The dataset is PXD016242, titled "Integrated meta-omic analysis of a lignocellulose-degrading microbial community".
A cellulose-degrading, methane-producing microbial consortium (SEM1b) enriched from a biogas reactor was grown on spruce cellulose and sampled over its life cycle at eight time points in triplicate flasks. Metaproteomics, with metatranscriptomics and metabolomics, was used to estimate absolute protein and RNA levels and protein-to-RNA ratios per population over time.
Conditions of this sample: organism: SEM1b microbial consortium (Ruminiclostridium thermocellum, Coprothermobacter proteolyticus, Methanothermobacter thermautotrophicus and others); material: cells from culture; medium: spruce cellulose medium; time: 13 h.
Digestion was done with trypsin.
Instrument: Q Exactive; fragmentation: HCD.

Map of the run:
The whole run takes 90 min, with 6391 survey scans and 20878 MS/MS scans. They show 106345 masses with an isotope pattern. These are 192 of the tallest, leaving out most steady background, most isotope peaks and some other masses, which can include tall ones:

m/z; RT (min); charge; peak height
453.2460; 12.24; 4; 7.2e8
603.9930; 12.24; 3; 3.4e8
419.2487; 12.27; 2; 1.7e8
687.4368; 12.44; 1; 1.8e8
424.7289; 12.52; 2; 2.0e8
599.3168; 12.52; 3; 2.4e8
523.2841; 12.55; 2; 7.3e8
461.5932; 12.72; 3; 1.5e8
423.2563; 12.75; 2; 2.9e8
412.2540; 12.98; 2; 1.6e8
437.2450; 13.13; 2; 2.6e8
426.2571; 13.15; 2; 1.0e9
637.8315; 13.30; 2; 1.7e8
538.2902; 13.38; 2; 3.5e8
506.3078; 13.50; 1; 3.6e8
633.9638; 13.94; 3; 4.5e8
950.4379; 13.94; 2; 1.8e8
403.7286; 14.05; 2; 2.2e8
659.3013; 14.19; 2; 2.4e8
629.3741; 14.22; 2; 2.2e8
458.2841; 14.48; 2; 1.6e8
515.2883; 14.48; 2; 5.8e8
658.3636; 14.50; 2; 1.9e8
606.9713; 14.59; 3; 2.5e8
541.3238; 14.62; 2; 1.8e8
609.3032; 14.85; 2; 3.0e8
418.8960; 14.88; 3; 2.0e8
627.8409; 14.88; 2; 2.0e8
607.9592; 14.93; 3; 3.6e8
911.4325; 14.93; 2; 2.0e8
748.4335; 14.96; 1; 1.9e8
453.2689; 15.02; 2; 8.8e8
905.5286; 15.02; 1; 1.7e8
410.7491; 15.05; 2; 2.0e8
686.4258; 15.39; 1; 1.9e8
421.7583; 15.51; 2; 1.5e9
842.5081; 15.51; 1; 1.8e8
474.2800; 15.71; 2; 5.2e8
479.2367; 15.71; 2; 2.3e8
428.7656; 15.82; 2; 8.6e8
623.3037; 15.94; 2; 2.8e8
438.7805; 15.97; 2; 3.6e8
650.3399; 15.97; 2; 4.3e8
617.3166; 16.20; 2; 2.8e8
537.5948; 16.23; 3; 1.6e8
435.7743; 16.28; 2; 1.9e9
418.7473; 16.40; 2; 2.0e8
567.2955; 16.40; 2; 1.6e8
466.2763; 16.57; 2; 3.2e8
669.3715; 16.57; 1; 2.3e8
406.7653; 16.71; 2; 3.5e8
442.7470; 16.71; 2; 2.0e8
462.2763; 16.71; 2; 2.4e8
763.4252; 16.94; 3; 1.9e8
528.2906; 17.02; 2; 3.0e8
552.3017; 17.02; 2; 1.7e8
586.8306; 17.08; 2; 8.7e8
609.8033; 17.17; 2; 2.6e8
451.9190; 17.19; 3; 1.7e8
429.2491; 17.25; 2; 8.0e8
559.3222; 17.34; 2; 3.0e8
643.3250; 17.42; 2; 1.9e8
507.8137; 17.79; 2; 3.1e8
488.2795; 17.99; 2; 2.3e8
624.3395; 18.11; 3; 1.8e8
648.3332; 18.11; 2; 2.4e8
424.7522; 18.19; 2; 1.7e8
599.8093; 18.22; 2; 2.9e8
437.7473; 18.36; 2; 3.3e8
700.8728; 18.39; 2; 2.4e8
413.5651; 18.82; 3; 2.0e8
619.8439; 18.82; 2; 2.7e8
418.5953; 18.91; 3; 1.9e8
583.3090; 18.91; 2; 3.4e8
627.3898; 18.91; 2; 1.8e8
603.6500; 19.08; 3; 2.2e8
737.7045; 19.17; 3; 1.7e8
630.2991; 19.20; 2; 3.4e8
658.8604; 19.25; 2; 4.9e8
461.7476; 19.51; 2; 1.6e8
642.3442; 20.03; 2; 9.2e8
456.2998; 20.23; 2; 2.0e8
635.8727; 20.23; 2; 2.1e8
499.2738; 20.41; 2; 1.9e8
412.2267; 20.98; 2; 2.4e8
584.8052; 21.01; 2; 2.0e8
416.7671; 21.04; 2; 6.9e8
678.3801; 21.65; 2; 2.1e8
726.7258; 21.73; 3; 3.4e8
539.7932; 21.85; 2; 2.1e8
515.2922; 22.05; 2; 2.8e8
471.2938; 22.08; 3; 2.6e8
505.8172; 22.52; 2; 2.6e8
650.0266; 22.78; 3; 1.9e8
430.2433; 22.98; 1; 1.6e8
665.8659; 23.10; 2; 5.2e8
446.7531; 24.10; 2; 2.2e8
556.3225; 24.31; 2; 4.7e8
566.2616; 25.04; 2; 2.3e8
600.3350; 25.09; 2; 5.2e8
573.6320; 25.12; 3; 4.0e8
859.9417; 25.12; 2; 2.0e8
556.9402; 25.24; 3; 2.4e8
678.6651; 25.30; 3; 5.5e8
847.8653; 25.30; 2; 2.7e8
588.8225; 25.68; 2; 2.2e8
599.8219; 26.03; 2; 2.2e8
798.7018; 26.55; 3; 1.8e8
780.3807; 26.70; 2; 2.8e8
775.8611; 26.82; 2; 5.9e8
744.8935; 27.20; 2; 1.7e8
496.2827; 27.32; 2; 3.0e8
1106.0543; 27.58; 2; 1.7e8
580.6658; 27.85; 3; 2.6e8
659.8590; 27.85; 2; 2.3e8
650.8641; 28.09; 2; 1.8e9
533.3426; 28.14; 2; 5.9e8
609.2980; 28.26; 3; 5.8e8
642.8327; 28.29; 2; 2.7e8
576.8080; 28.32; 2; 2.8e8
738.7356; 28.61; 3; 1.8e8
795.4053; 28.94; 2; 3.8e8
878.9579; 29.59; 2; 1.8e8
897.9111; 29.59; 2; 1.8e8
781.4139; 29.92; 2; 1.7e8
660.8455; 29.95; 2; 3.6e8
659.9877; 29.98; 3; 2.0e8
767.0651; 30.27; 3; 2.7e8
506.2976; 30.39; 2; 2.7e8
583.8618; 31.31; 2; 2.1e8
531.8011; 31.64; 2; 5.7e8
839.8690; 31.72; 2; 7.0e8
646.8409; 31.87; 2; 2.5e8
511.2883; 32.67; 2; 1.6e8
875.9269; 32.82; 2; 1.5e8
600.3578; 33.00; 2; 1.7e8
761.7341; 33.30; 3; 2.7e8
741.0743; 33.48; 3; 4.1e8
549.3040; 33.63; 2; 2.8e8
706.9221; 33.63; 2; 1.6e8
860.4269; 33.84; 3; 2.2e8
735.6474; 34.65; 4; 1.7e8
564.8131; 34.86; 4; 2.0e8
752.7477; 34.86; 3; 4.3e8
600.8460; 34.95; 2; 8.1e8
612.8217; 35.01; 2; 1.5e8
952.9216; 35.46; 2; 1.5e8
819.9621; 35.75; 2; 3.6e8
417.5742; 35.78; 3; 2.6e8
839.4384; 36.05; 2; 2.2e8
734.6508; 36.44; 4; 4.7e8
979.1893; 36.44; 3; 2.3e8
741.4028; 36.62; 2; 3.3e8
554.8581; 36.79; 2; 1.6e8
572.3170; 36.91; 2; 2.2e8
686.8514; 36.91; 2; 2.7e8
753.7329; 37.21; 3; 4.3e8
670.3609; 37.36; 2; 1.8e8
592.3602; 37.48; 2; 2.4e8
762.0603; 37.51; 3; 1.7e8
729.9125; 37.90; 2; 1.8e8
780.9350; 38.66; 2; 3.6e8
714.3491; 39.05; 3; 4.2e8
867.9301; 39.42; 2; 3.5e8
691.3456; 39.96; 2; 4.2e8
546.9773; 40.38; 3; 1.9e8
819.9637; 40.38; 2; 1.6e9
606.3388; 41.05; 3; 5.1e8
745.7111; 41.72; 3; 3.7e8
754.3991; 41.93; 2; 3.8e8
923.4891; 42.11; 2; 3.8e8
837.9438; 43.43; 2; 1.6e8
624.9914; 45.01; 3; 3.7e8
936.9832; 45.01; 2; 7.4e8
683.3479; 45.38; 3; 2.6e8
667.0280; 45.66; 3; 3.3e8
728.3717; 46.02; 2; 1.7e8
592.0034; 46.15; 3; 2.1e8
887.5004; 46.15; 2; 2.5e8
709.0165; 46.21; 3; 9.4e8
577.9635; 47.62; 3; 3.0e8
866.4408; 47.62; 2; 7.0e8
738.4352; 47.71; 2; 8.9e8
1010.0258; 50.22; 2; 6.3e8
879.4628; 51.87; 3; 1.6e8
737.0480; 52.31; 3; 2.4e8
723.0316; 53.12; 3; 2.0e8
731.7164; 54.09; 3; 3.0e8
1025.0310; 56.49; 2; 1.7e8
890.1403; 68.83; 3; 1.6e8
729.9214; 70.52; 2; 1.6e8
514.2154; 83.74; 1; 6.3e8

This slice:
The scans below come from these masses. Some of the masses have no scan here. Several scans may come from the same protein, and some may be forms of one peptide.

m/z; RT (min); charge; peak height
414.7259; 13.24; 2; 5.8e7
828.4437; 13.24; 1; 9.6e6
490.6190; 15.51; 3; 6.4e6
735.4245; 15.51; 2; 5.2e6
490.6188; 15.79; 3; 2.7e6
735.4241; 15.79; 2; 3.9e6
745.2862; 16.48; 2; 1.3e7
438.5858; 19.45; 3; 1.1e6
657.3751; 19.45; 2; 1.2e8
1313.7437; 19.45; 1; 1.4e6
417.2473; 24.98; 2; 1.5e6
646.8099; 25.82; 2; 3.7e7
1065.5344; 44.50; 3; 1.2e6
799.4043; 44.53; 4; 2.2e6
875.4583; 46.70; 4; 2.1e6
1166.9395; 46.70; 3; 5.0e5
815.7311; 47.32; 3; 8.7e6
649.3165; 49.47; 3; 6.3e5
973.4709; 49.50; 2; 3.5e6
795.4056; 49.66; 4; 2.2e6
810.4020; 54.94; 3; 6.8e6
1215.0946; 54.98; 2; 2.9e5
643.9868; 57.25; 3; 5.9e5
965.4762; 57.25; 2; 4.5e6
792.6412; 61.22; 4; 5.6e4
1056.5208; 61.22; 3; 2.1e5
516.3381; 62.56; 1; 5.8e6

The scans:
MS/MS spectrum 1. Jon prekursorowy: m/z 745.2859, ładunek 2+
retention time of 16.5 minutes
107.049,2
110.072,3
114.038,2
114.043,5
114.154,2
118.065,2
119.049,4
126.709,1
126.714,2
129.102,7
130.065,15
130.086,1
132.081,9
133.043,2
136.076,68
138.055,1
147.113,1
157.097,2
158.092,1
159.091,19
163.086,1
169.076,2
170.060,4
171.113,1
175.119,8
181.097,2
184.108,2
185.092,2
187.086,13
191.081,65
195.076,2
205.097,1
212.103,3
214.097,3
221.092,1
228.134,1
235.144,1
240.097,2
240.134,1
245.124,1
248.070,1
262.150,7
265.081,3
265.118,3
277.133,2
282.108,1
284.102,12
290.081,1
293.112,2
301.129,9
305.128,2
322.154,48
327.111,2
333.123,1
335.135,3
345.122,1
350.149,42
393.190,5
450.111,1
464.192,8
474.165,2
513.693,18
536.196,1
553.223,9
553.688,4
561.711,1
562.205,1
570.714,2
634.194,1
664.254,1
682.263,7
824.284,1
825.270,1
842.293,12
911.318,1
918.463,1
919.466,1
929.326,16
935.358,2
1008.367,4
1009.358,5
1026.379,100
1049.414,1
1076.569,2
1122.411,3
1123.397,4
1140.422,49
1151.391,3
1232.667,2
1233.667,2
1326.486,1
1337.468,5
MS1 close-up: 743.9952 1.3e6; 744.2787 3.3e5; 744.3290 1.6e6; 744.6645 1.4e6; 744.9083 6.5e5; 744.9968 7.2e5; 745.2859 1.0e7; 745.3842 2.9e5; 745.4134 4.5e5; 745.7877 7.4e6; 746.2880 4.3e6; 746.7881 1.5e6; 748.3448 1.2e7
Sequence: YWNPSC(cam)EC(cam)MSR
Certainty: 99%
Competing matches: none found
Protein: Phenylacetate-coenzyme A ligase (Cthe_0615, A3DD21, Acetivibrio thermocellus)
Ions assigned:
133.043: imm(C(cam))
136.076: imm(Y)
157.097: internal PS-CO
158.092: y1-NH3
159.091: imm(W)
175.119: y1
184.108: internal NP-CO
185.092: internal PS
212.103: internal NP
245.124: y2-NH3
248.070: internal SC(cam)
262.150: y2
290.081: internal C(cam)E
301.129: internal WN
322.154: a2
327.111: internal PSC(cam)-H2O
333.123: y5-NH3^2
345.122: internal PSC(cam)
350.149: b2
393.190: y3
450.111: internal C(cam)EC(cam)
464.192: b3
474.165: internal PSC(cam)E
513.693: y8^2
536.196: y4-NH3
553.223: y4
561.711: y9-H2O^2
562.205: y9-NH3^2
570.714: y9^2
634.194: internal PSC(cam)EC(cam)
664.254: y5-H2O
682.263: y5
824.284: y6-H2O
825.270: y6-NH3
842.293: y6
911.318: y7-H2O
929.326: y7
1008.367: y8-H2O
1009.358: y8-NH3
1026.379: y8
1122.411: y9-H2O
1123.397: y9-NH3
1140.422: y9

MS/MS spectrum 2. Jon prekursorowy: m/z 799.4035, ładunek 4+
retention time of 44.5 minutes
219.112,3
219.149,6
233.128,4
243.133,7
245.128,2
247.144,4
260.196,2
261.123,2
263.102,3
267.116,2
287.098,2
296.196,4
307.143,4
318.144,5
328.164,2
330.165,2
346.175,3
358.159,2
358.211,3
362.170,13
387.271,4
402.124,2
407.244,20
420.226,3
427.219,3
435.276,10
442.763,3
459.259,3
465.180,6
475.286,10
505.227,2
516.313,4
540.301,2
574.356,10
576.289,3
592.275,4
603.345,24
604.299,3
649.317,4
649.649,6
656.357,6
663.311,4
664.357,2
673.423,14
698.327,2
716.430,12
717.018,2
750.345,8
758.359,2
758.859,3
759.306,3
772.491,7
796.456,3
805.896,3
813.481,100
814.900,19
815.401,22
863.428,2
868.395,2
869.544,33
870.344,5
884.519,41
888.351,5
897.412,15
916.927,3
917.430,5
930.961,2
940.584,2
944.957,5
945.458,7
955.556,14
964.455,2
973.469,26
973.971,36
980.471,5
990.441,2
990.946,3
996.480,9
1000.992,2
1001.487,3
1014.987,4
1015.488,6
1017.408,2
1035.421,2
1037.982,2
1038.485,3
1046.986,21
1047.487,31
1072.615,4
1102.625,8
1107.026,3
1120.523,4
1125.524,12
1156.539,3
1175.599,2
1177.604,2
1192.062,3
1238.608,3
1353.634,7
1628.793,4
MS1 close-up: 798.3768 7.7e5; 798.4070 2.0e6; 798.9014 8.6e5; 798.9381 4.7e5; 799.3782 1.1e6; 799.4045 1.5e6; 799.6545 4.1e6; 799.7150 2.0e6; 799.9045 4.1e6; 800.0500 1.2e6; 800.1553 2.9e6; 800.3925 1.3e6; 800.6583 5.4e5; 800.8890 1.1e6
Sequence: LPFTYKDDLRDTYPYGM(ox)FAAPLSEIVR
Certainty: 98%
Competing matches: none found
Protein: Phenylacetate-coenzyme A ligase (Cthe_0615, A3DD21, Acetivibrio thermocellus)
Ions assigned:
219.112: internal FA
233.128: internal YP-CO
243.133: internal EI
245.128: internal PF
261.123: internal YP
318.144: internal PYG
328.164: internal PFT-H2O
330.165: internal LSE
346.175: internal PFT
358.211: b3
362.170: internal TYP
387.271: y3
407.244: y7^2
427.219: internal PLSE
442.763: y8^2
459.259: b4
465.180: internal PYGM(ox)
516.313: y4
540.301: internal PLSEI
603.345: y5
649.317: b16^3
649.649: b16^3 iso1
698.327: b17^3
716.430: y6
796.456: y7-NH3
805.896: b13-H2O^2
813.481: y7
814.900: b13^2
815.401: b13^2 iso1
863.428: b14^2
884.519: y8
944.957: b15^2
945.458: b15^2 iso1
955.556: y9
964.455: b16-H2O^2
973.469: b16^2
973.971: b16^2 iso1
980.471: b8
1037.982: b17-H2O^2
1038.485: b17-H2O^2 iso1
1046.986: b17^2
1047.487: b17^2 iso1
1102.625: y10
1120.523: b18^2
1628.793: b13

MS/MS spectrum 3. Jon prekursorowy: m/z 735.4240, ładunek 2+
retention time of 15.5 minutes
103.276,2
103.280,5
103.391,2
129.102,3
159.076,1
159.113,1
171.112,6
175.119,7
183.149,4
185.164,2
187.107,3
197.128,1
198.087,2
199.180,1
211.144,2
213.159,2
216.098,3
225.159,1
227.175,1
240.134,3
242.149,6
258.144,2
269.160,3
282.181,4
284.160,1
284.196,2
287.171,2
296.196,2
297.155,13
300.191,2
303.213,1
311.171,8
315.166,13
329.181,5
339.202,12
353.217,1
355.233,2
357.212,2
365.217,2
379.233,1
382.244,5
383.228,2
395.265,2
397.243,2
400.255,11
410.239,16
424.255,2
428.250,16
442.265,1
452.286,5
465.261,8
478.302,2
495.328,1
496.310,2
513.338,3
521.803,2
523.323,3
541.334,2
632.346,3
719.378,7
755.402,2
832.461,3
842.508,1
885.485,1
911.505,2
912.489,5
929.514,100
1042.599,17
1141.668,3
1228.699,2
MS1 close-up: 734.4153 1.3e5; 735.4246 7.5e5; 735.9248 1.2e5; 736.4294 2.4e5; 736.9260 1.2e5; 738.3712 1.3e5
Sequence: IGASVIPISGGNTKR
Certainty: 99%
Competing matches: none found
Protein: Phenylacetate-coenzyme A ligase (Cthe_0615, A3DD21, Acetivibrio thermocellus)
Ions assigned:
159.076: internal AS
159.113: internal SV-CO
171.112: b2
175.119: y1
183.149: internal IP-CO
185.164: internal VI-CO
187.107: internal SV
198.087: internal NT-H2O
211.144: internal IP
213.159: internal VI
216.098: internal NT
240.134: internal ASV-H2O
242.149: b3
258.144: internal ASV
282.181: internal SVI-H2O
300.191: internal SVI
303.213: y2
311.171: b4-H2O
315.166: internal GASV
329.181: b4
397.243: internal SVIP
400.255: a5
410.239: b5-H2O
428.250: b5
465.261: y9^2
513.338: a6
521.803: y10^2
523.323: b6-H2O
541.334: b6
632.346: y6
719.378: y7
832.461: y8
911.505: y9-H2O
912.489: y9-NH3
929.514: y9
1042.599: y10
1141.668: y11
1228.699: y12

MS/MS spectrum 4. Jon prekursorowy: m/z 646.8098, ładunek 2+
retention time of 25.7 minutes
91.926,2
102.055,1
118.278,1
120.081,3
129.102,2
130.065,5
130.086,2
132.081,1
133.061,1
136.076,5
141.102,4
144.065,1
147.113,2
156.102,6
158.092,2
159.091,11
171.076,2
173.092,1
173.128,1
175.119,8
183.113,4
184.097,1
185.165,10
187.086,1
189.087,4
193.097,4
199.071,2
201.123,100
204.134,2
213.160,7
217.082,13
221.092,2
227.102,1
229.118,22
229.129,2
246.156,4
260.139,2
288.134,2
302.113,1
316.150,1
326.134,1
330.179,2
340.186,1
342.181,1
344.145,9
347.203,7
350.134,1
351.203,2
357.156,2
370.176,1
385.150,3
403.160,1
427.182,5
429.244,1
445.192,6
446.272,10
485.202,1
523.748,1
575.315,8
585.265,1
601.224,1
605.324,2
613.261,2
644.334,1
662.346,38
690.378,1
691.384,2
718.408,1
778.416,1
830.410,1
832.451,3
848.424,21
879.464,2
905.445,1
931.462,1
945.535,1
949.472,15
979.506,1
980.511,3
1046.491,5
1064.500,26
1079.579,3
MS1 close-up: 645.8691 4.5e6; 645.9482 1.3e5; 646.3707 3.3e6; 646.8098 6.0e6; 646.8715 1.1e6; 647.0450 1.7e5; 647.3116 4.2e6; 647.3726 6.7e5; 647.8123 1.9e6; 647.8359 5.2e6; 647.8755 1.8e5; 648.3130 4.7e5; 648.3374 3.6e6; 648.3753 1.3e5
Sequence: DIDTWSEVTAR
Certainty: 99%
Competing matches: none found
Protein: Phenylacetate-coenzyme A ligase (Cthe_0615, A3DD21, Acetivibrio thermocellus)
Ions assigned:
102.055: imm(E)
158.092: y1-NH3
159.091: imm(W)
173.092: internal TA
175.119: y1
189.087: internal DT-CO
199.071: internal DT-H2O
201.123: a2
217.082: internal DT
229.118: b2
229.129: y2-NH3
246.156: y2
260.139: internal TW-CO
288.134: internal TW
316.150: a3
326.134: b3-H2O
330.179: y3-NH3
344.145: b3
347.203: y3
385.150: internal DTW-H2O
403.160: internal DTW
427.182: b4-H2O
429.244: y4-NH3
445.192: b4
446.272: y4
523.748: y9-H2O^2
575.315: y5
613.261: b5-H2O
644.334: y6-H2O
662.346: y6
830.410: y7-H2O
848.424: y7
931.462: y8-H2O
949.472: y8
1046.491: y9-H2O
1064.500: y9

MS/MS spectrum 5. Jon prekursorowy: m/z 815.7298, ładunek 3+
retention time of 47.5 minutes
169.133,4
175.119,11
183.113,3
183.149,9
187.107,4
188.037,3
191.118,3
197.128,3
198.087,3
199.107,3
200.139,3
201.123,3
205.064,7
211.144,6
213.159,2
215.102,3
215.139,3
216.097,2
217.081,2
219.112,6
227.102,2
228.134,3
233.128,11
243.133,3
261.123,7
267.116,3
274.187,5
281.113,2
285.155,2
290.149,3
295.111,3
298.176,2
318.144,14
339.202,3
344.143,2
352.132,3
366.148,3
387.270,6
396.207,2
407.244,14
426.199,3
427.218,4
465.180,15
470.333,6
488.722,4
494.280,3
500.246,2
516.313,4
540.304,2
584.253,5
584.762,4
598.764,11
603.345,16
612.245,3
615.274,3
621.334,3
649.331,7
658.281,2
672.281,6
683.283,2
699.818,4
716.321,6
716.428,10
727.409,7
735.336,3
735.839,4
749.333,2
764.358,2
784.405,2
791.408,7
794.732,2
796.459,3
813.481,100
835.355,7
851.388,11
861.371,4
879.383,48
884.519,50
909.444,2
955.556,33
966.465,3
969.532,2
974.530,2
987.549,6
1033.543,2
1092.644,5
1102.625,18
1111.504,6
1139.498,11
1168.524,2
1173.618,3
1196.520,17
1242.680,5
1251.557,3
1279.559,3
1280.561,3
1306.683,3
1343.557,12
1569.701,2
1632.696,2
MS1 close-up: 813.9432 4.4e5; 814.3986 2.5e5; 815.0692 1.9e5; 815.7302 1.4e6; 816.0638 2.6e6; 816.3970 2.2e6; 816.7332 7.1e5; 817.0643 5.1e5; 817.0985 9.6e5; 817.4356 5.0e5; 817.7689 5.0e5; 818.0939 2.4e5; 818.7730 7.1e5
Relative to scan 2, the neutral mass is about 749.42 Da lighter. The peaks in common include scan 2's y4, y5, y6, y7, y7^2, y8, y9 and y10. Shifted by that mass, divided by the ion's charge: scan 2's b13 to 879.383 (b7 here), b14^2 to 488.722 (b8^2 here), b16^2 to 598.764 (b10^2 here), b17^2 to 672.281 (b11^2 here).
Sequence: DDLRDTYPYGM(ox)FAAPLSEIVR
Certainty: 99%
Competing matches: none found
Protein: Phenylacetate-coenzyme A ligase (Cthe_0615, A3DD21, Acetivibrio thermocellus)
Ions assigned:
175.119: y1
183.113: internal LS-H2O
183.149: internal PL-CO
191.118: internal FA-CO
201.123: internal LS
205.064: internal GM(ox)
211.144: internal PL
213.159: internal IV
215.139: internal EI-CO
217.081: internal DT
219.112: internal FA
233.128: internal YP-CO
243.133: internal EI
261.123: internal YP
267.116: internal M(ox)F-CO
274.187: y2
290.149: internal FAA
295.111: internal M(ox)F
298.176: internal PLS
318.144: internal PYG
344.143: b3
352.132: internal GM(ox)F
366.148: internal M(ox)FA
387.270: y3
407.244: y7^2
427.218: internal PLSE
465.180: internal PYGM(ox)
488.722: b8^2
500.246: b4
516.313: y4
540.304: internal PLSEI
598.764: b10^2
603.345: y5
612.245: internal PYGM(ox)F
615.274: b5
672.281: b11^2
683.283: internal PYGM(ox)FA
716.321: b6
716.428: y6
796.459: y7-NH3
813.481: y7
851.388: a7
861.371: b7-H2O
879.383: b7
884.519: y8
955.556: y9
1102.625: y10
1111.504: a9
1139.498: b9
1168.524: a10
1196.520: b10
1242.680: y12-CH4SO
1279.559: b11-CH4SO
1280.561: b11-CH4SO iso1
1306.683: y12
1343.557: b11
1632.696: b14

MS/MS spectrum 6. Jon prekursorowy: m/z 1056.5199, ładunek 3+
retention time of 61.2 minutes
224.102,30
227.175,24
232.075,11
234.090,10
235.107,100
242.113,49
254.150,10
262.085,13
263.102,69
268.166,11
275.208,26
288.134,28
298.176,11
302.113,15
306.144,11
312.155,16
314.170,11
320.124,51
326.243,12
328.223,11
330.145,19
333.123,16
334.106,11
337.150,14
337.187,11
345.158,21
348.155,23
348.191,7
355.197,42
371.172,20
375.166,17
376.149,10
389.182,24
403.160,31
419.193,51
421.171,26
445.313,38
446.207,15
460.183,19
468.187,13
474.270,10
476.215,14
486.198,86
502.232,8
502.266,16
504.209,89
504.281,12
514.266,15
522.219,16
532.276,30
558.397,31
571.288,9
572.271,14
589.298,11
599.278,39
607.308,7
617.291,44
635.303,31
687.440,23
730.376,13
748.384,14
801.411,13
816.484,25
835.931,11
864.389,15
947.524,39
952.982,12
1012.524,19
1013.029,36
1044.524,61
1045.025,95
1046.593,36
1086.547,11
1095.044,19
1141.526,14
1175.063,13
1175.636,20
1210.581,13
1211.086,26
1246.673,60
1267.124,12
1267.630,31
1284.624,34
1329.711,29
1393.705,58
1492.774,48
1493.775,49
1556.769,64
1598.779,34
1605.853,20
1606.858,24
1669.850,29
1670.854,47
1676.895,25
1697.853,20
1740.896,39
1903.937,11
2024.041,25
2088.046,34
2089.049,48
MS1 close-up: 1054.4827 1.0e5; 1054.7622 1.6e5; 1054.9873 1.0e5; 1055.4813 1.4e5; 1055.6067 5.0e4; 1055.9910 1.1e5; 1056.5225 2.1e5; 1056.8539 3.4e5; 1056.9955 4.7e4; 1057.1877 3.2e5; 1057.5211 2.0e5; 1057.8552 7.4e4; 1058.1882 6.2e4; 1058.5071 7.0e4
Sequence: DFGTTILAC(cam)TPSYALYM(ox)AEVMEELGIKK
Certainty: 99%
Competing matches: none found
Protein: Phenylacetate-coenzyme A ligase (Cthe_0615, A3DD21, Acetivibrio thermocellus)
Ions assigned:
227.175: internal IL
232.075: internal AC(cam)
234.090: internal C(cam)T-CO
235.107: a2
262.085: internal C(cam)T
263.102: b2
275.208: y2
288.134: internal FGT-H2O
302.113: b3-H2O
306.144: internal FGT
320.124: b3
328.223: internal TIL
330.145: internal PSY-H2O
333.123: internal AC(cam)T
345.158: internal LAC(cam)
348.155: internal PSY
348.191: internal YAL
403.160: b4-H2O
419.193: internal PSYA
421.171: b4
445.313: y4
446.207: internal LAC(cam)T
474.270: y8^2
504.209: b5-H2O
522.219: b5
532.276: internal PSYAL
558.397: y5
607.308: a6
617.291: b6-H2O
635.303: b6
687.440: y6
730.376: b7-H2O
748.384: b7
801.411: b8-H2O
816.484: y7
947.524: y8
1012.524: y18-CH4SO^2
1013.029: y18-CH4SO^2 iso1
1044.524: y18^2
1045.025: y18^2 iso1
1046.593: y9
1095.044: y19^2
1175.063: y20^2
1175.636: y10
1210.581: y21^2
1211.086: y21^2 iso1
1246.673: y11
1267.124: y22^2
1267.630: y22^2 iso1
1329.711: y12-CH4SO
1393.705: y12
1492.774: y13-CH4SO
1493.775: y13-CH4SO iso1
1556.769: y13
1605.853: y14-CH4SO
1606.858: y14-CH4SO iso1
1669.850: y14
1670.854: y14 iso1
1676.895: y15-CH4SO
1740.896: y15
1903.937: y16
2024.041: y18-CH4SO
2088.046: y18
2089.049: y18 iso1

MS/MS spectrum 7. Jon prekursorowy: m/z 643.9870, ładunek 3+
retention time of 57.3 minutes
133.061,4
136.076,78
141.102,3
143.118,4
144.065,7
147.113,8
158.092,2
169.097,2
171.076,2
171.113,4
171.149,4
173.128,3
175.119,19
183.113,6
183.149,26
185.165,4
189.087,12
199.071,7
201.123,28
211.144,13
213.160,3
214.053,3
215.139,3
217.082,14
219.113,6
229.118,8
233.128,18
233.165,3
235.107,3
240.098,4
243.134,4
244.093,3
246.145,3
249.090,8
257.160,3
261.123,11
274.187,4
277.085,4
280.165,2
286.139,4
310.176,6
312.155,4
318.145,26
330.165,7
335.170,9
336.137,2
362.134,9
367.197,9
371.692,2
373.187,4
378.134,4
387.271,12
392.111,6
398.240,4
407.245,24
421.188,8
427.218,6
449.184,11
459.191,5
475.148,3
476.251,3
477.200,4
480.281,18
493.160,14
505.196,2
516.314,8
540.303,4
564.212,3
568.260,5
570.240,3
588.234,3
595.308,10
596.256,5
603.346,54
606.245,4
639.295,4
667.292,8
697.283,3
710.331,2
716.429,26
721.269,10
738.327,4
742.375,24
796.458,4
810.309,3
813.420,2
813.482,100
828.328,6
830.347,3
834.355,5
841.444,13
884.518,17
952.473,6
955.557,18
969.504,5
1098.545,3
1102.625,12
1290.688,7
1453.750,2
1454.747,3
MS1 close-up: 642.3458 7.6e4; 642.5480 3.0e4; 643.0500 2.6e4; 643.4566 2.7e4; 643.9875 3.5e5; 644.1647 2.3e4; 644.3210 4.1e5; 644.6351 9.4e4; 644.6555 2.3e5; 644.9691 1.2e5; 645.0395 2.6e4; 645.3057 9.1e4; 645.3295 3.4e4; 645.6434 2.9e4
Compared with scan 5, this peptide measures about 515.23 Da lighter. Recurring here: that scan's y4, y5, y6, y7, y7^2, y8, y9 and y10. Shifted by that mass: that scan's b11 to 828.328 (b7 here).
Sequence: DTYPYGMFAAPLSEIVR
Certainty: 99%
Competing matches: none found
Protein: Phenylacetate-coenzyme A ligase (Cthe_0615, A3DD21, Acetivibrio thermocellus)
Ions assigned:
136.076: imm(Y)
141.102: internal AP-CO
158.092: y1-NH3
169.097: internal AP
173.128: internal LS-CO
175.119: y1
183.113: internal LS-H2O
183.149: internal PL-CO
185.165: internal IV-CO
189.087: a2
199.071: b2-H2O
201.123: internal LS
211.144: internal PL
213.160: internal IV
215.139: internal EI-CO
217.082: b2
219.113: internal FA
233.128: internal YP-CO
243.134: internal EI
257.160: y2-NH3
261.123: internal YP
274.187: y2
312.155: internal LSE-H2O
318.145: internal PYG
330.165: internal LSE
336.137: internal GMF
362.134: b3-H2O
387.271: y3
398.240: y7-H2O^2
407.245: y7^2
421.188: internal MFAA
427.218: internal PLSE
449.184: internal PYGM
459.191: b4-H2O
477.200: b4
516.314: y4
540.303: internal PLSEI
596.256: internal PYGMF
603.346: y5
667.292: internal PYGMFA
697.283: b6
716.429: y6
796.458: y7-NH3
810.309: b7-H2O
813.482: y7
828.328: b7
884.518: y8
955.557: y9
1102.625: y10
1290.688: y12
1453.750: y13
1454.747: y13 iso1

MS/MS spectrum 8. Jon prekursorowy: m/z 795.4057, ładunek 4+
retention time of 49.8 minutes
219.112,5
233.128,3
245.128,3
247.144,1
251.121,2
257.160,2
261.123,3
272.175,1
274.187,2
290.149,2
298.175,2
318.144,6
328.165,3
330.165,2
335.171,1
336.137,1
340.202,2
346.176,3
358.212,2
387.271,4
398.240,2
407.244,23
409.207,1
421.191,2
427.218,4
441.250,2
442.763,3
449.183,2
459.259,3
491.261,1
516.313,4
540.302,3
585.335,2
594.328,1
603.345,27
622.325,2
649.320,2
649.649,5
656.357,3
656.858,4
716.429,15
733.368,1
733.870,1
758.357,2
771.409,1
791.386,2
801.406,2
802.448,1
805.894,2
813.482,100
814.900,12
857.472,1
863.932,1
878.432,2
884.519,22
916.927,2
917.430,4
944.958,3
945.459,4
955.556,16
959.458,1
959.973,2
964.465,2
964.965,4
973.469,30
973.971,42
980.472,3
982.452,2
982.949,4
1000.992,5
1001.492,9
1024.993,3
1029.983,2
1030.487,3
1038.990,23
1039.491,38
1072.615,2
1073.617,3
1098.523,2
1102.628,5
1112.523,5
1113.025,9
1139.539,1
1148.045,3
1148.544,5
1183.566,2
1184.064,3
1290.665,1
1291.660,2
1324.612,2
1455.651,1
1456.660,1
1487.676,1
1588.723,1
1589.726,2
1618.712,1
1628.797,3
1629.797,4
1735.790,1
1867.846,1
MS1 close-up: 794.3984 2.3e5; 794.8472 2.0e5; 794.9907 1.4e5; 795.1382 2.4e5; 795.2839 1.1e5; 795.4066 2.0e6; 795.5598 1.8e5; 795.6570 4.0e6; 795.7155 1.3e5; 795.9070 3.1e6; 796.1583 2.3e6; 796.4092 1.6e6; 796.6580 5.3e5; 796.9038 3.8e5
Compared with scan 2, the neutral mass is about 15.99 Da lighter. Recurring here: scan 2's y5, y6, y7, y7^2, y8, y8^2, y9 and y10. Moved by the same mass, divided by the ion's charge: that scan's b17^2 to 1038.990, b18^2 to 1112.523.
Sequence: LPFTYKDDLRDTYPYGMFAAPLSEIVR
Certainty: 99%
Competing matches: none found
Protein: Phenylacetate-coenzyme A ligase (Cthe_0615, A3DD21, Acetivibrio thermocellus)
Ions assigned:
219.112: internal FA
233.128: internal YP-CO
245.128: internal PF
257.160: y2-NH3
261.123: internal YP
274.187: y2
290.149: internal FAA
298.175: internal PLS
318.144: internal PYG
328.165: internal PFT-H2O
330.165: internal LSE
336.137: internal GMF
340.202: b3-H2O
346.176: internal PFT
358.212: b3
387.271: y3
398.240: y7-H2O^2
407.244: y7^2
421.191: internal MFAA
427.218: internal PLSE
441.250: b4-H2O
442.763: y8^2
449.183: internal PYGM
459.259: b4
516.313: y4
540.302: internal PLSEI
585.335: y5-H2O
594.328: a5
603.345: y5
622.325: b5
649.320: b16^3
649.649: b16^3 iso1
716.429: y6
733.368: b12^2
733.870: b12^2 iso1
805.894: b13-H2O^2
813.482: y7
814.900: b13^2
884.519: y8
944.958: b15^2
945.459: b15^2 iso1
955.556: y9
964.465: b16-H2O^2
964.965: b16-NH3^2
973.469: b16^2
973.971: b16^2 iso1
980.472: b8
1029.983: b17-H2O^2
1030.487: b17-H2O^2 iso1
1038.990: b17^2
1039.491: b17^2 iso1
1102.628: y10
1112.523: b18^2
1113.025: b18^2 iso1
1148.045: b19^2
1148.544: b19^2 iso1
1183.566: b20^2
1184.064: b20^2 iso1
1628.797: b13
1629.797: b13 iso1

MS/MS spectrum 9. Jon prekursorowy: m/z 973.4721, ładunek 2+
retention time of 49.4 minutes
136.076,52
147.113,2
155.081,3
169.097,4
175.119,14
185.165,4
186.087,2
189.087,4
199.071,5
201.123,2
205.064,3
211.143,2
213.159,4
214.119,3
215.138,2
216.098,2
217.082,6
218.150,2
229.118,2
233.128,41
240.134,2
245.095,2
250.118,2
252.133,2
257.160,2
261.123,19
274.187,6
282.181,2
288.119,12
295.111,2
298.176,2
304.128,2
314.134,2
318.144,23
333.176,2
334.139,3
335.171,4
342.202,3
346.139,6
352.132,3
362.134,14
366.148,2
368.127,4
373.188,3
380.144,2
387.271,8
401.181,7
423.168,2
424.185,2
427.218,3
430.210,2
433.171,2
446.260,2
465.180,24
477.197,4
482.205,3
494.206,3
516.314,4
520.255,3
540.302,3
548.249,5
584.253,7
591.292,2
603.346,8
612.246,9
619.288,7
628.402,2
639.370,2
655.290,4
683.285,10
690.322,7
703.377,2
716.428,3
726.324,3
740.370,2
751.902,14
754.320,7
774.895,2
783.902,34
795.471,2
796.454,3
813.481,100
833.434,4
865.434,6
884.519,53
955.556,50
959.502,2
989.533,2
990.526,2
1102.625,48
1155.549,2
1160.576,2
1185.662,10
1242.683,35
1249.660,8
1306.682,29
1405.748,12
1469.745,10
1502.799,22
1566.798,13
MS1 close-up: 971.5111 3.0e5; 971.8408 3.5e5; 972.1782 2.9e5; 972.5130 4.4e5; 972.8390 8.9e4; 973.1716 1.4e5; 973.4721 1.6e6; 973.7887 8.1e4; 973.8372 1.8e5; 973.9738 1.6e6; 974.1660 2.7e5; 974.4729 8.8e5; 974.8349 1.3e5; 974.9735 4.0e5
Against scan 7, this peptide measures about 15.99 Da heavier. Recurring here: that scan's y3, y4, y5, y6, y7, y8, y9 and y10. Shifted by that mass: scan 7's y12 to 1306.682, y13 to 1469.745.
Sequence: DTYPYGM(ox)FAAPLSEIVR
Certainty: 99%
Competing matches: none found
Protein: Phenylacetate-coenzyme A ligase (Cthe_0615, A3DD21, Acetivibrio thermocellus)
Ions assigned:
136.076: imm(Y)
169.097: internal AP
175.119: y1
189.087: a2
199.071: b2-H2O
201.123: internal LS
205.064: internal GM(ox)
211.143: internal PL
217.082: b2
233.128: internal YP-CO
240.134: internal AAP
257.160: y2-NH3
261.123: internal YP
274.187: y2
282.181: internal APL
295.111: internal M(ox)F
298.176: internal PLS
318.144: internal PYG
352.132: internal GM(ox)F
362.134: b3-H2O
366.148: internal M(ox)FA
368.127: internal YGM(ox)
380.144: b3
387.271: y3
423.168: internal GM(ox)FA
424.185: internal YPY
427.218: internal PLSE
465.180: internal PYGM(ox)
477.197: b4
516.314: y4
540.302: internal PLSEI
603.346: y5
612.246: internal PYGM(ox)F
639.370: internal PLSEIV
683.285: internal PYGM(ox)FA
716.428: y6
751.902: y14-CH4SO^2
774.895: y14-H2O^2
783.902: y14^2
795.471: y7-H2O
796.454: y7-NH3
813.481: y7
833.434: y15-CH4SO^2
865.434: y15^2
884.519: y8
955.556: y9
1102.625: y10
1185.662: y11-CH4SO
1242.683: y12-CH4SO
1249.660: y11
1306.682: y12
1405.748: y13-CH4SO
1469.745: y13
1502.799: y14-CH4SO
1566.798: y14
Likely co-fragmented peptide: IVEVGEYPAAFNQEVLNSGDLEVIDAK (3+, m/z 973.83): y1 147.113, b2 213.159, y2 218.150, y3 333.176, b3 342.202, y4 446.260, y9 959.502, y11 1160.576

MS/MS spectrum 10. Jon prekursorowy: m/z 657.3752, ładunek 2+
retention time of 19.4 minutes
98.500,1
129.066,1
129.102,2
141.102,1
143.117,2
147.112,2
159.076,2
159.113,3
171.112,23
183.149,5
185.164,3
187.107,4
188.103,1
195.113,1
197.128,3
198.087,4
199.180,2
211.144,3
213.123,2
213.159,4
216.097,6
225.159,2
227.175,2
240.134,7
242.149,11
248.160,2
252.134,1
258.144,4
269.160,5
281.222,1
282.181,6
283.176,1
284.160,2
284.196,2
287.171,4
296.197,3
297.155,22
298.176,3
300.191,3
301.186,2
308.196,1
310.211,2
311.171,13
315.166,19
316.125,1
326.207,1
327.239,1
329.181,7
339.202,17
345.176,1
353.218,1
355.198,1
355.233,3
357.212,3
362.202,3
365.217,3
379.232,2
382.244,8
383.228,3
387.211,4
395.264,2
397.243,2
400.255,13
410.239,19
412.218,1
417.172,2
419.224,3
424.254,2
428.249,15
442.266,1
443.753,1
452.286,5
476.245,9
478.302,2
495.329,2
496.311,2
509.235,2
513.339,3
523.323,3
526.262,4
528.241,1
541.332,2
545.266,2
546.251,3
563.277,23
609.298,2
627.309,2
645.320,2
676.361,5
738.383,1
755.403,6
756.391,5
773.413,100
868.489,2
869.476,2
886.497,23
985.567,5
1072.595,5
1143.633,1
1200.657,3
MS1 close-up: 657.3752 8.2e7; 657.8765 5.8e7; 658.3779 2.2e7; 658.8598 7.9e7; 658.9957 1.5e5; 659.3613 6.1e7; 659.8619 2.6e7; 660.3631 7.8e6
Compared with scan 3, this peptide measures about 156.10 Da lighter. Shared peaks include that scan's b2, b3, b4, b5 and b6. Moved by the same mass: that scan's y2 to 147.112 (y1 here), y6 to 476.245 (y5 here), y7 to 563.277 (y6 here), y8 to 676.361 (y7 here), y9 to 773.413 (y8 here).
Sequence: IGASVIPISGGNTK
Certainty: 99%
Competing matches: none found
Protein: Phenylacetate-coenzyme A ligase (Cthe_0615, A3DD21, Acetivibrio thermocellus)
Ions assigned:
129.066: internal GA
129.102: y1-H2O
143.117: a2
147.112: y1
159.076: internal AS
159.113: internal SV-CO
171.112: b2
183.149: internal IP-CO
185.164: internal VI-CO
187.107: internal SV
188.103: internal NT-CO
198.087: internal NT-H2O
211.144: internal IP
213.159: internal VI
216.097: internal NT
240.134: internal ASV-H2O
242.149: b3
248.160: y2
258.144: internal ASV
282.181: internal SVI-H2O
298.176: internal PIS
300.191: internal SVI
301.186: a4
310.211: internal VIP
311.171: b4-H2O
315.166: internal GASV
316.125: internal SGGN
329.181: b4
345.176: y3-NH3
355.198: internal PISG
362.202: y3
387.211: y8^2
397.243: internal SVIP
400.255: a5
410.239: b5-H2O
412.218: internal PISGG
419.224: y4
428.249: b5
443.753: y9^2
476.245: y5
513.339: a6
523.323: b6-H2O
526.262: internal PISGGN
541.332: b6
545.266: y6-H2O
546.251: y6-NH3
563.277: y6
676.361: y7
755.403: y8-H2O
756.391: y8-NH3
773.413: y8
868.489: y9-H2O
869.476: y9-NH3
886.497: y9
985.567: y10
1072.595: y11
1143.633: y12
1200.657: y13

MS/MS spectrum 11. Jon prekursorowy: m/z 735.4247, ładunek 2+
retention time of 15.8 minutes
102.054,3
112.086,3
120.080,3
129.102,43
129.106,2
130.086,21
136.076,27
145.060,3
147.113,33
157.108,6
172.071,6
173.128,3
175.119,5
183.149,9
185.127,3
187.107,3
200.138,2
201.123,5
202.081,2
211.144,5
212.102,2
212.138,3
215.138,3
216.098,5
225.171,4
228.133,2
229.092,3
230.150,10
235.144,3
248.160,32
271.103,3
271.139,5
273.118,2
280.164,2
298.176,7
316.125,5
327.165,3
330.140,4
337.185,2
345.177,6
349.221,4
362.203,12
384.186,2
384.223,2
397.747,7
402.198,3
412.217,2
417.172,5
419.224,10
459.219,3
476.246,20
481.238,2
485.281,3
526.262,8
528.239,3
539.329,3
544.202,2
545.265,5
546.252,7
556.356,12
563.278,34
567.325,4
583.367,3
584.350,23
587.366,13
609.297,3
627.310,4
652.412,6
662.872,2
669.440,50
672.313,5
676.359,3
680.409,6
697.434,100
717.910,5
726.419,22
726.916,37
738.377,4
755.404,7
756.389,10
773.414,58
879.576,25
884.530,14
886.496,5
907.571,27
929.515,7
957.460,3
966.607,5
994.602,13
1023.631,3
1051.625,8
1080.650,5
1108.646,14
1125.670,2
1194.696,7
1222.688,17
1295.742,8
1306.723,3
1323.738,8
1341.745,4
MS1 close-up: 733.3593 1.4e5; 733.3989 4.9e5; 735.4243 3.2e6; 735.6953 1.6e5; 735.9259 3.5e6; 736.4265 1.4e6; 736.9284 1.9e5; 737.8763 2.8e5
Against scan 10, this peptide measures about 156.10 Da heavier. Recurring here: that scan's y2, y3, y4, y5, y6, y7, y8 and y9. Shifted by that mass: that scan's b4 to 485.281 (b5 here), b5 to 584.350 (b6 here), b6 to 697.434 (b7 here).
Sequence: RIGASVIPISGGNTK
Certainty: 99%
Competing matches: none found
Protein: Phenylacetate-coenzyme A ligase (Cthe_0615, A3DD21, Acetivibrio thermocellus)
Ions assigned:
112.086: imm(R-NH3)
129.102: y1-H2O
130.086: y1-NH3
145.060: internal SG
147.113: y1
172.071: internal GN
173.128: internal IS-CO
183.149: internal IP-CO
187.107: internal SV
201.123: internal IS
202.081: internal SGG
211.144: internal IP
216.098: internal NT
229.092: internal GGN
230.150: y2-H2O
248.160: y2
273.118: internal GNT
280.164: internal PIS-H2O
298.176: internal PIS
316.125: internal SGGN
330.140: internal GGNT
345.177: y3-NH3
349.221: b7^2
362.203: y3
397.747: b8^2
402.198: y4-NH3
412.217: internal PISGG
419.224: y4
459.219: y5-NH3
476.246: y5
485.281: b5
526.262: internal PISGGN
545.265: y6-H2O
546.252: y6-NH3
556.356: a6
563.278: y6
567.325: b6-NH3
584.350: b6
669.440: a7
676.359: y7
680.409: b7-NH3
697.434: b7
726.419: parent-H2O^2
726.916: parent-NH3^2
755.404: y8-H2O
756.389: y8-NH3
773.414: y8
879.576: a9
886.496: y9
907.571: b9
966.607: a10
994.602: b10
1023.631: a11
1051.625: b11
1080.650: a12
1108.646: b12
1194.696: a13
1222.688: b13
1295.742: a14
1323.738: b14

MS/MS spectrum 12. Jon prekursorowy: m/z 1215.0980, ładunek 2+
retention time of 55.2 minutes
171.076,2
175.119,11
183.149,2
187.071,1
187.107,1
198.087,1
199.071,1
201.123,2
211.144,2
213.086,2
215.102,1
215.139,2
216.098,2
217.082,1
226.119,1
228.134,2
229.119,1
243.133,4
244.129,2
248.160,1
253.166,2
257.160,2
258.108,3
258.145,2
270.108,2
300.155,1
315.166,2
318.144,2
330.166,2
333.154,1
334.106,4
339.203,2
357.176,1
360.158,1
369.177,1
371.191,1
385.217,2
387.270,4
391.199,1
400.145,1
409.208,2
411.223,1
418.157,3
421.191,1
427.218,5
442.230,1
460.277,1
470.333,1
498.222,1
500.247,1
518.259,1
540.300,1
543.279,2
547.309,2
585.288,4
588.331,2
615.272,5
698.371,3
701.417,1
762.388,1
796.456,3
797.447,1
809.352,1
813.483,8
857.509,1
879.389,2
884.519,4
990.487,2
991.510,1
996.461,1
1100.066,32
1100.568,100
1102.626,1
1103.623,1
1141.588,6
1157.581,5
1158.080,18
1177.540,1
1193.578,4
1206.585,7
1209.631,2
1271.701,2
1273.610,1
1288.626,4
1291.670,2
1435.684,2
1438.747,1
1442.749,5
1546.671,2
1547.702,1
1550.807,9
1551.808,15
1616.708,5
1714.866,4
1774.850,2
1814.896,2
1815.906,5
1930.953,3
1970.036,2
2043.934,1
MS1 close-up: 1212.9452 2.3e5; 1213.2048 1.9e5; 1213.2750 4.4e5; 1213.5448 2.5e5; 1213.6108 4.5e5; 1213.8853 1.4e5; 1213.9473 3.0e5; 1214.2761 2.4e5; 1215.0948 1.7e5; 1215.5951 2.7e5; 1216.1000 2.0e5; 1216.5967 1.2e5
Compared with scan 5, this peptide measures about 15.99 Da lighter. The peaks in common include scan 5's b4, b5, b7, y1, y3, y7, y8 and y10. Moved by the same mass: that scan's b14 to 1616.708.
Sequence: DDLRDTYPYGMFAAPLSEIVR
Certainty: 99%
Competing matches: none found
Protein: Phenylacetate-coenzyme A ligase (Cthe_0615, A3DD21, Acetivibrio thermocellus)
Ions assigned:
175.119: y1
257.160: y2-NH3
318.144: internal PYG
330.166: internal LSE
385.217: internal DLR
387.270: y3
421.191: internal MFAA
427.218: internal PLSE
500.247: b4
540.300: internal PLSEI
615.272: b5
796.456: y7-NH3
813.483: y7
879.389: b7
884.519: y8
1100.066: y19^2
1102.626: y10
1103.623: y10 iso1
1157.581: y20^2
1206.585: parent-NH3^2
1550.807: y14
1551.808: y14 iso1
1616.708: b14

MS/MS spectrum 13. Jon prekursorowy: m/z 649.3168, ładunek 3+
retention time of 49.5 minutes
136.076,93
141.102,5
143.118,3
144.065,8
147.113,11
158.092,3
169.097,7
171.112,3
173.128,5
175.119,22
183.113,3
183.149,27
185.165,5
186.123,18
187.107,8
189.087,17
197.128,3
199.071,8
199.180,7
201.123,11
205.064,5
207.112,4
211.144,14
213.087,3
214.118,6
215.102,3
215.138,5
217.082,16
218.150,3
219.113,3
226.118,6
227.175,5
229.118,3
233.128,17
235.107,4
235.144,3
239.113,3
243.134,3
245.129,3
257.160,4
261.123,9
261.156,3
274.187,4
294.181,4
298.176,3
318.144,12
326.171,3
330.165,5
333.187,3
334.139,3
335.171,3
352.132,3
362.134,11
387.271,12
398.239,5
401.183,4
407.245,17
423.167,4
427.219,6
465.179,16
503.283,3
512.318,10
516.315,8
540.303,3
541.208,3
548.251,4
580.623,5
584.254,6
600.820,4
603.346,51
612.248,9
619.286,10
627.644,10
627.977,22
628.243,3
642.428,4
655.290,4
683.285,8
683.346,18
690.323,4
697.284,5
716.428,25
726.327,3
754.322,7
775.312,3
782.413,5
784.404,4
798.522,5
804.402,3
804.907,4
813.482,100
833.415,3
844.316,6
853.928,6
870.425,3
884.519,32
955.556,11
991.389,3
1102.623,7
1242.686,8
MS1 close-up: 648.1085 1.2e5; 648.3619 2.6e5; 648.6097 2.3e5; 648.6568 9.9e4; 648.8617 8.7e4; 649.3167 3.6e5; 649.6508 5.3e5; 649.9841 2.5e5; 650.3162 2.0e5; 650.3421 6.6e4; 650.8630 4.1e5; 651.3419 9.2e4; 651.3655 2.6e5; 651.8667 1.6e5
The same neutral mass as scan 9, at another charge and at about the same time. Recurring here: scan 9's y3, y4, y5, y6, y7, y8, y9 and y10.
Sequence: DTYPYGM(ox)FAAPLSEIVR
Certainty: 99%
Competing matches: none found
Protein: Phenylacetate-coenzyme A ligase (Cthe_0615, A3DD21, Acetivibrio thermocellus)
Ions assigned:
136.076: imm(Y)
141.102: internal AP-CO
158.092: y1-NH3
169.097: internal AP
173.128: internal LS-CO
175.119: y1
183.113: internal LS-H2O
183.149: internal PL-CO
189.087: a2
199.071: b2-H2O
201.123: internal LS
205.064: internal GM(ox)
211.144: internal PL
215.138: internal EI-CO
217.082: b2
219.113: internal FA
233.128: internal YP-CO
243.134: internal EI
257.160: y2-NH3
261.123: internal YP
274.187: y2
298.176: internal PLS
318.144: internal PYG
330.165: internal LSE
352.132: internal GM(ox)F
362.134: b3-H2O
387.271: y3
398.239: y7-H2O^2
407.245: y7^2
423.167: internal GM(ox)FA
427.219: internal PLSE
465.179: internal PYGM(ox)
516.315: y4
540.303: internal PLSEI
603.346: y5
612.248: internal PYGM(ox)F
683.285: internal PYGM(ox)FA
697.284: b6
716.428: y6
813.482: y7
844.316: b7
884.519: y8
955.556: y9
991.389: b8
1102.623: y10
1242.686: y12-CH4SO

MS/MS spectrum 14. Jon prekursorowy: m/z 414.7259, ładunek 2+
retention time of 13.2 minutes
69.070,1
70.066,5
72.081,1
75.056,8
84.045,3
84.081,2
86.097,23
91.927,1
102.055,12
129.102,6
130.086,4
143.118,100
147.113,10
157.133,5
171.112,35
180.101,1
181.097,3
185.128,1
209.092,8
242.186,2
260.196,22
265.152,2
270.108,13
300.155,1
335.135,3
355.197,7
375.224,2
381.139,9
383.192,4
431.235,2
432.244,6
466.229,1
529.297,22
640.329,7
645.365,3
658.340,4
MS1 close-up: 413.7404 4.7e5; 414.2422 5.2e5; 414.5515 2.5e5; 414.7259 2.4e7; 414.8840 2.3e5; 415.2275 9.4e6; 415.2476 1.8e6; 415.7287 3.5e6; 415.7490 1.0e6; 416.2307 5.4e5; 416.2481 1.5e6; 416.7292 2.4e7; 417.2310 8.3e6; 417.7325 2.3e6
Sequence: GIEPGDIK
Certainty: 99%
Competing matches: none found
Protein: Phenylacetate-coenzyme A ligase (Cthe_0615, A3DD21, Acetivibrio thermocellus)
Ions assigned:
70.066: imm(P)
84.045: imm(E-H2O)
84.081: imm(K-NH3)
86.097: imm(L/I)
102.055: imm(E)
129.102: y1-H2O
130.086: y1-NH3
143.118: a2
147.113: y1
171.112: b2
242.186: y2-H2O
260.196: y2
265.152: y5^2
270.108: internal PGD
300.155: b3
375.224: y3
383.192: internal PGDI
432.244: y4
529.297: y5
640.329: y6-H2O
658.340: y6

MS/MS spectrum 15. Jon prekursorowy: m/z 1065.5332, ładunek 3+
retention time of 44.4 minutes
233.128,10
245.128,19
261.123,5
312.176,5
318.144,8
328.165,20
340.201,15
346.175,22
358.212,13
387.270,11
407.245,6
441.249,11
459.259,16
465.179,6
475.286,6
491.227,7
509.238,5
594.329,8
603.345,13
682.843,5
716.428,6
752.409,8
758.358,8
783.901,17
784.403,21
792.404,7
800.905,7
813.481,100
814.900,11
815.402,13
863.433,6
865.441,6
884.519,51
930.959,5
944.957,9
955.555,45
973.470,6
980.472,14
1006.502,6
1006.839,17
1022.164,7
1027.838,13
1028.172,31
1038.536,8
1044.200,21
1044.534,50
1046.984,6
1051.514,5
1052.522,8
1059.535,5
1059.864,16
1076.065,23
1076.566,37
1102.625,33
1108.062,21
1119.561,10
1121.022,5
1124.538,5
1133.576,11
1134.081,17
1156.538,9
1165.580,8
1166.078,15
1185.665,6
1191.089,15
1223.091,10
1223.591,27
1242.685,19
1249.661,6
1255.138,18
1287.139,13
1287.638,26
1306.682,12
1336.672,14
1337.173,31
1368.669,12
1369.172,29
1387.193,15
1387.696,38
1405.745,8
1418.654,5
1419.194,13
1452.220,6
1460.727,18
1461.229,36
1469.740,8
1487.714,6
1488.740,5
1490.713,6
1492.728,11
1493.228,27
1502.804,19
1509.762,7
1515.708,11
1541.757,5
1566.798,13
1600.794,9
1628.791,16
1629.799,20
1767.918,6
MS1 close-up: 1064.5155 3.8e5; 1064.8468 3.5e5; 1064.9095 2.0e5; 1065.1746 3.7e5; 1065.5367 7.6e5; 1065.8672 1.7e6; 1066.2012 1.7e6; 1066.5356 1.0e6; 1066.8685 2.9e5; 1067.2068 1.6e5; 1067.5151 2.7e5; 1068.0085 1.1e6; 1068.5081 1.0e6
Same neutral mass as scan 2, at another charge and at about the same time. The peaks in common include scan 2's y3, y5, y6, y7, y7^2, y8, y9 and y10.
Sequence: LPFTYKDDLRDTYPYGM(ox)FAAPLSEIVR
Certainty: 99%
Competing matches: none found
Protein: Phenylacetate-coenzyme A ligase (Cthe_0615, A3DD21, Acetivibrio thermocellus)
Ions assigned:
233.128: internal YP-CO
245.128: internal PF
261.123: internal YP
318.144: internal PYG
328.165: internal PFT-H2O
340.201: b3-H2O
346.175: internal PFT
358.212: b3
387.270: y3
407.245: y7^2
441.249: b4-H2O
459.259: b4
465.179: internal PYGM(ox)
509.238: internal PFTY
603.345: y5
682.843: b11^2
716.428: y6
783.901: y14^2
784.403: y14^2 iso1
813.481: y7
814.900: b13^2
815.402: b13^2 iso1
863.433: b14^2
865.441: b7
884.519: y8
944.957: b15^2
955.555: y9
973.470: b16^2
980.472: b8
1027.838: y26^3
1028.172: y26^3 iso1
1044.200: parent-CH4SO^3
1044.534: parent-CH4SO^3 iso1
1046.984: b17^2
1051.514: y18^2
1059.535: parent-H2O^3
1059.864: parent-NH3^3
1076.065: y19-CH4SO^2
1076.566: y19-CH4SO^2 iso1
1102.625: y10
1108.062: y19^2
1133.576: y20-CH4SO^2
1134.081: y20-CH4SO^2 iso1
1165.580: y20^2
1166.078: y20^2 iso1
1185.665: y11-CH4SO
1191.089: y21-CH4SO^2
1223.091: y21^2
1223.591: y21^2 iso1
1242.685: y12-CH4SO
1249.661: b10
1255.138: y22-CH4SO^2
1287.139: y22^2
1287.638: y22^2 iso1
1306.682: y12
1336.672: y23-CH4SO^2
1337.173: y23-CH4SO^2 iso1
1368.669: y23^2
1369.172: y23^2 iso1
1387.193: y24-CH4SO^2
1387.696: y24-CH4SO^2 iso1
1405.745: y13-CH4SO
1419.194: y24^2
1460.727: y25-CH4SO^2
1461.229: y25-CH4SO^2 iso1
1469.740: y13
1492.728: y25^2
1493.228: y25^2 iso1
1502.804: y14-CH4SO
1566.798: y14
1600.794: a13
1628.791: b13
1629.799: b13 iso1

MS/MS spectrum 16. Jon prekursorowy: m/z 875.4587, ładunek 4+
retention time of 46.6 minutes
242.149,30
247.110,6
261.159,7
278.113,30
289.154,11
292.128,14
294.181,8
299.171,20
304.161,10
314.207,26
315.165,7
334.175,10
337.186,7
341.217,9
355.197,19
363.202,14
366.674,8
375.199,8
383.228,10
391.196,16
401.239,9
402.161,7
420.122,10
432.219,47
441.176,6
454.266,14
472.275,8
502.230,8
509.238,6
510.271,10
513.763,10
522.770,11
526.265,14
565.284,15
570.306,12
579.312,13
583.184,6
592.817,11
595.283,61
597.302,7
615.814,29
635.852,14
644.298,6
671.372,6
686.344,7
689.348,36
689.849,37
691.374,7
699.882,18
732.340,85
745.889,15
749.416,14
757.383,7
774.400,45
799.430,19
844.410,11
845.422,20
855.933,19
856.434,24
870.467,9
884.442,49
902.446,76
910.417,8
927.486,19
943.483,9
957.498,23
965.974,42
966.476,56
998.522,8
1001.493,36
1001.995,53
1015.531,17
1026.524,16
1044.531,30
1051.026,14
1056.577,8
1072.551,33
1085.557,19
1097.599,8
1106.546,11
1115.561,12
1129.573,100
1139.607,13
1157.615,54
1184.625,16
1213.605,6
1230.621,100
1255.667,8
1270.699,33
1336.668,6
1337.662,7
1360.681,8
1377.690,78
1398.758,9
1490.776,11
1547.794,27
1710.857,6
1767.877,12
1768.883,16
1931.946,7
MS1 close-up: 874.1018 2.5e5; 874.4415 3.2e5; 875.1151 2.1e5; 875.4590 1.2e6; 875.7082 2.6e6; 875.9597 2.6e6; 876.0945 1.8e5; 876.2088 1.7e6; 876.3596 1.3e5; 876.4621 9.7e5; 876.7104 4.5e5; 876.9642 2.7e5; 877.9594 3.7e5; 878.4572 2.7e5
Sequence: TLVSAGADKNSLIQVAYGYGLFTGGLGIHYGAER
Certainty: 99%
Competing matches: none found
Protein: Phenylacetate-coenzyme A ligase (Cthe_0615, A3DD21, Acetivibrio thermocellus)
Ions assigned:
242.149: internal IQ
261.159: internal LF
278.113: internal GYG
292.128: internal AYG
299.171: internal QVA
304.161: y2
314.207: b3
315.165: internal ADK
334.175: internal VAY
341.217: internal IQV
366.674: y6^2
375.199: y3
383.228: b4-H2O
391.196: internal VAYG
401.239: b4
432.219: y4
441.176: internal YGYG
454.266: b5-H2O
472.275: b5
513.763: b11-H2O^2
522.770: b11^2
570.306: b12-H2O^2
579.312: b12^2
595.283: y5
615.814: y12^2
635.852: b13^2
689.348: y13^2
689.849: y13^2 iso1
691.374: b14-NH3^2
699.882: b14^2
732.340: y6
745.889: y14^2
749.416: b15^2
774.400: y15^2
845.422: y7
855.933: y16^2
856.434: y16^2 iso1
884.442: y17^2
902.446: y8
957.498: b10
965.974: y18^2
966.476: y18^2 iso1
1001.493: y19^2
1001.995: y19^2 iso1
1015.531: y9
1026.524: b11-H2O
1044.531: b11
1051.026: y20^2
1072.551: y10
1106.546: y21-NH3^2
1129.573: y11
1139.607: b12-H2O
1157.615: b12
1213.605: y12-NH3
1230.621: y12
1270.699: b13
1377.690: y13
1398.758: b14
1490.776: y14
1547.794: y15
1710.857: y16
1767.877: y17
1768.883: y17 iso1

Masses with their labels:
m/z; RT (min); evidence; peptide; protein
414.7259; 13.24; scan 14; GIEPGDIK; Phenylacetate-coenzyme A ligase (A3DD21)
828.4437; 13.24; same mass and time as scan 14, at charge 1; GIEPGDIK; Phenylacetate-coenzyme A ligase (A3DD21)
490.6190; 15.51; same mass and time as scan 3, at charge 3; IGASVIPISGGNTKR; Phenylacetate-coenzyme A ligase (A3DD21)
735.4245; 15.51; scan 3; IGASVIPISGGNTKR; Phenylacetate-coenzyme A ligase (A3DD21)
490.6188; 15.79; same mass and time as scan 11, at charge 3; RIGASVIPISGGNTK; Phenylacetate-coenzyme A ligase (A3DD21)
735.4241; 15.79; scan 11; RIGASVIPISGGNTK; Phenylacetate-coenzyme A ligase (A3DD21)
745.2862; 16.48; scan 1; YWNPSC(cam)EC(cam)MSR; Phenylacetate-coenzyme A ligase (A3DD21)
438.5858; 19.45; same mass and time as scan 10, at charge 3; IGASVIPISGGNTK; Phenylacetate-coenzyme A ligase (A3DD21)
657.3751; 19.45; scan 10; IGASVIPISGGNTK; Phenylacetate-coenzyme A ligase (A3DD21)
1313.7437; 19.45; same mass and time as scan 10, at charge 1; IGASVIPISGGNTK; Phenylacetate-coenzyme A ligase (A3DD21)
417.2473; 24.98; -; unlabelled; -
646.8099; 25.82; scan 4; DIDTWSEVTAR; Phenylacetate-coenzyme A ligase (A3DD21)
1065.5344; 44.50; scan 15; LPFTYKDDLRDTYPYGM(ox)FAAPLSEIVR; Phenylacetate-coenzyme A ligase (A3DD21)
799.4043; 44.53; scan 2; LPFTYKDDLRDTYPYGM(ox)FAAPLSEIVR; Phenylacetate-coenzyme A ligase (A3DD21)
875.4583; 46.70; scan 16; TLVSAGADKNSLIQVAYGYGLFTGGLGIHYGAER; Phenylacetate-coenzyme A ligase (A3DD21)
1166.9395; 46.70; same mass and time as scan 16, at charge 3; TLVSAGADKNSLIQVAYGYGLFTGGLGIHYGAER; Phenylacetate-coenzyme A ligase (A3DD21)
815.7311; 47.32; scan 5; DDLRDTYPYGM(ox)FAAPLSEIVR; Phenylacetate-coenzyme A ligase (A3DD21)
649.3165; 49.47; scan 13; DTYPYGM(ox)FAAPLSEIVR; Phenylacetate-coenzyme A ligase (A3DD21)
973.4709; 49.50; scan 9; DTYPYGM(ox)FAAPLSEIVR; Phenylacetate-coenzyme A ligase (A3DD21)
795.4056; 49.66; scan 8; LPFTYKDDLRDTYPYGMFAAPLSEIVR; Phenylacetate-coenzyme A ligase (A3DD21)
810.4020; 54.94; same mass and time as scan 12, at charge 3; DDLRDTYPYGMFAAPLSEIVR; Phenylacetate-coenzyme A ligase (A3DD21)
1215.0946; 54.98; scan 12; DDLRDTYPYGMFAAPLSEIVR; Phenylacetate-coenzyme A ligase (A3DD21)
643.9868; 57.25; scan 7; DTYPYGMFAAPLSEIVR; Phenylacetate-coenzyme A ligase (A3DD21)
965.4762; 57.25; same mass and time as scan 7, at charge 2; DTYPYGMFAAPLSEIVR; Phenylacetate-coenzyme A ligase (A3DD21)
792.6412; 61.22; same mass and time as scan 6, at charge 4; DFGTTILAC(cam)TPSYALYM(ox)AEVMEELGIKK; Phenylacetate-coenzyme A ligase (A3DD21)
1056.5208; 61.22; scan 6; DFGTTILAC(cam)TPSYALYM(ox)AEVMEELGIKK; Phenylacetate-coenzyme A ligase (A3DD21)
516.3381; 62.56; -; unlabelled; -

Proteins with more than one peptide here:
- Scans 1, 2, 3, 4, 5, 6, 7, 8, 9, 10, 11, 12, 13, 14, 15 and 16: 11 peptides of Phenylacetate-coenzyme A ligase (Cthe_0615, A3DD21, Acetivibrio thermocellus). These scans cover residues 3-13, 46-53, 61-87, 107-166 and 173-200 of its 433 residues.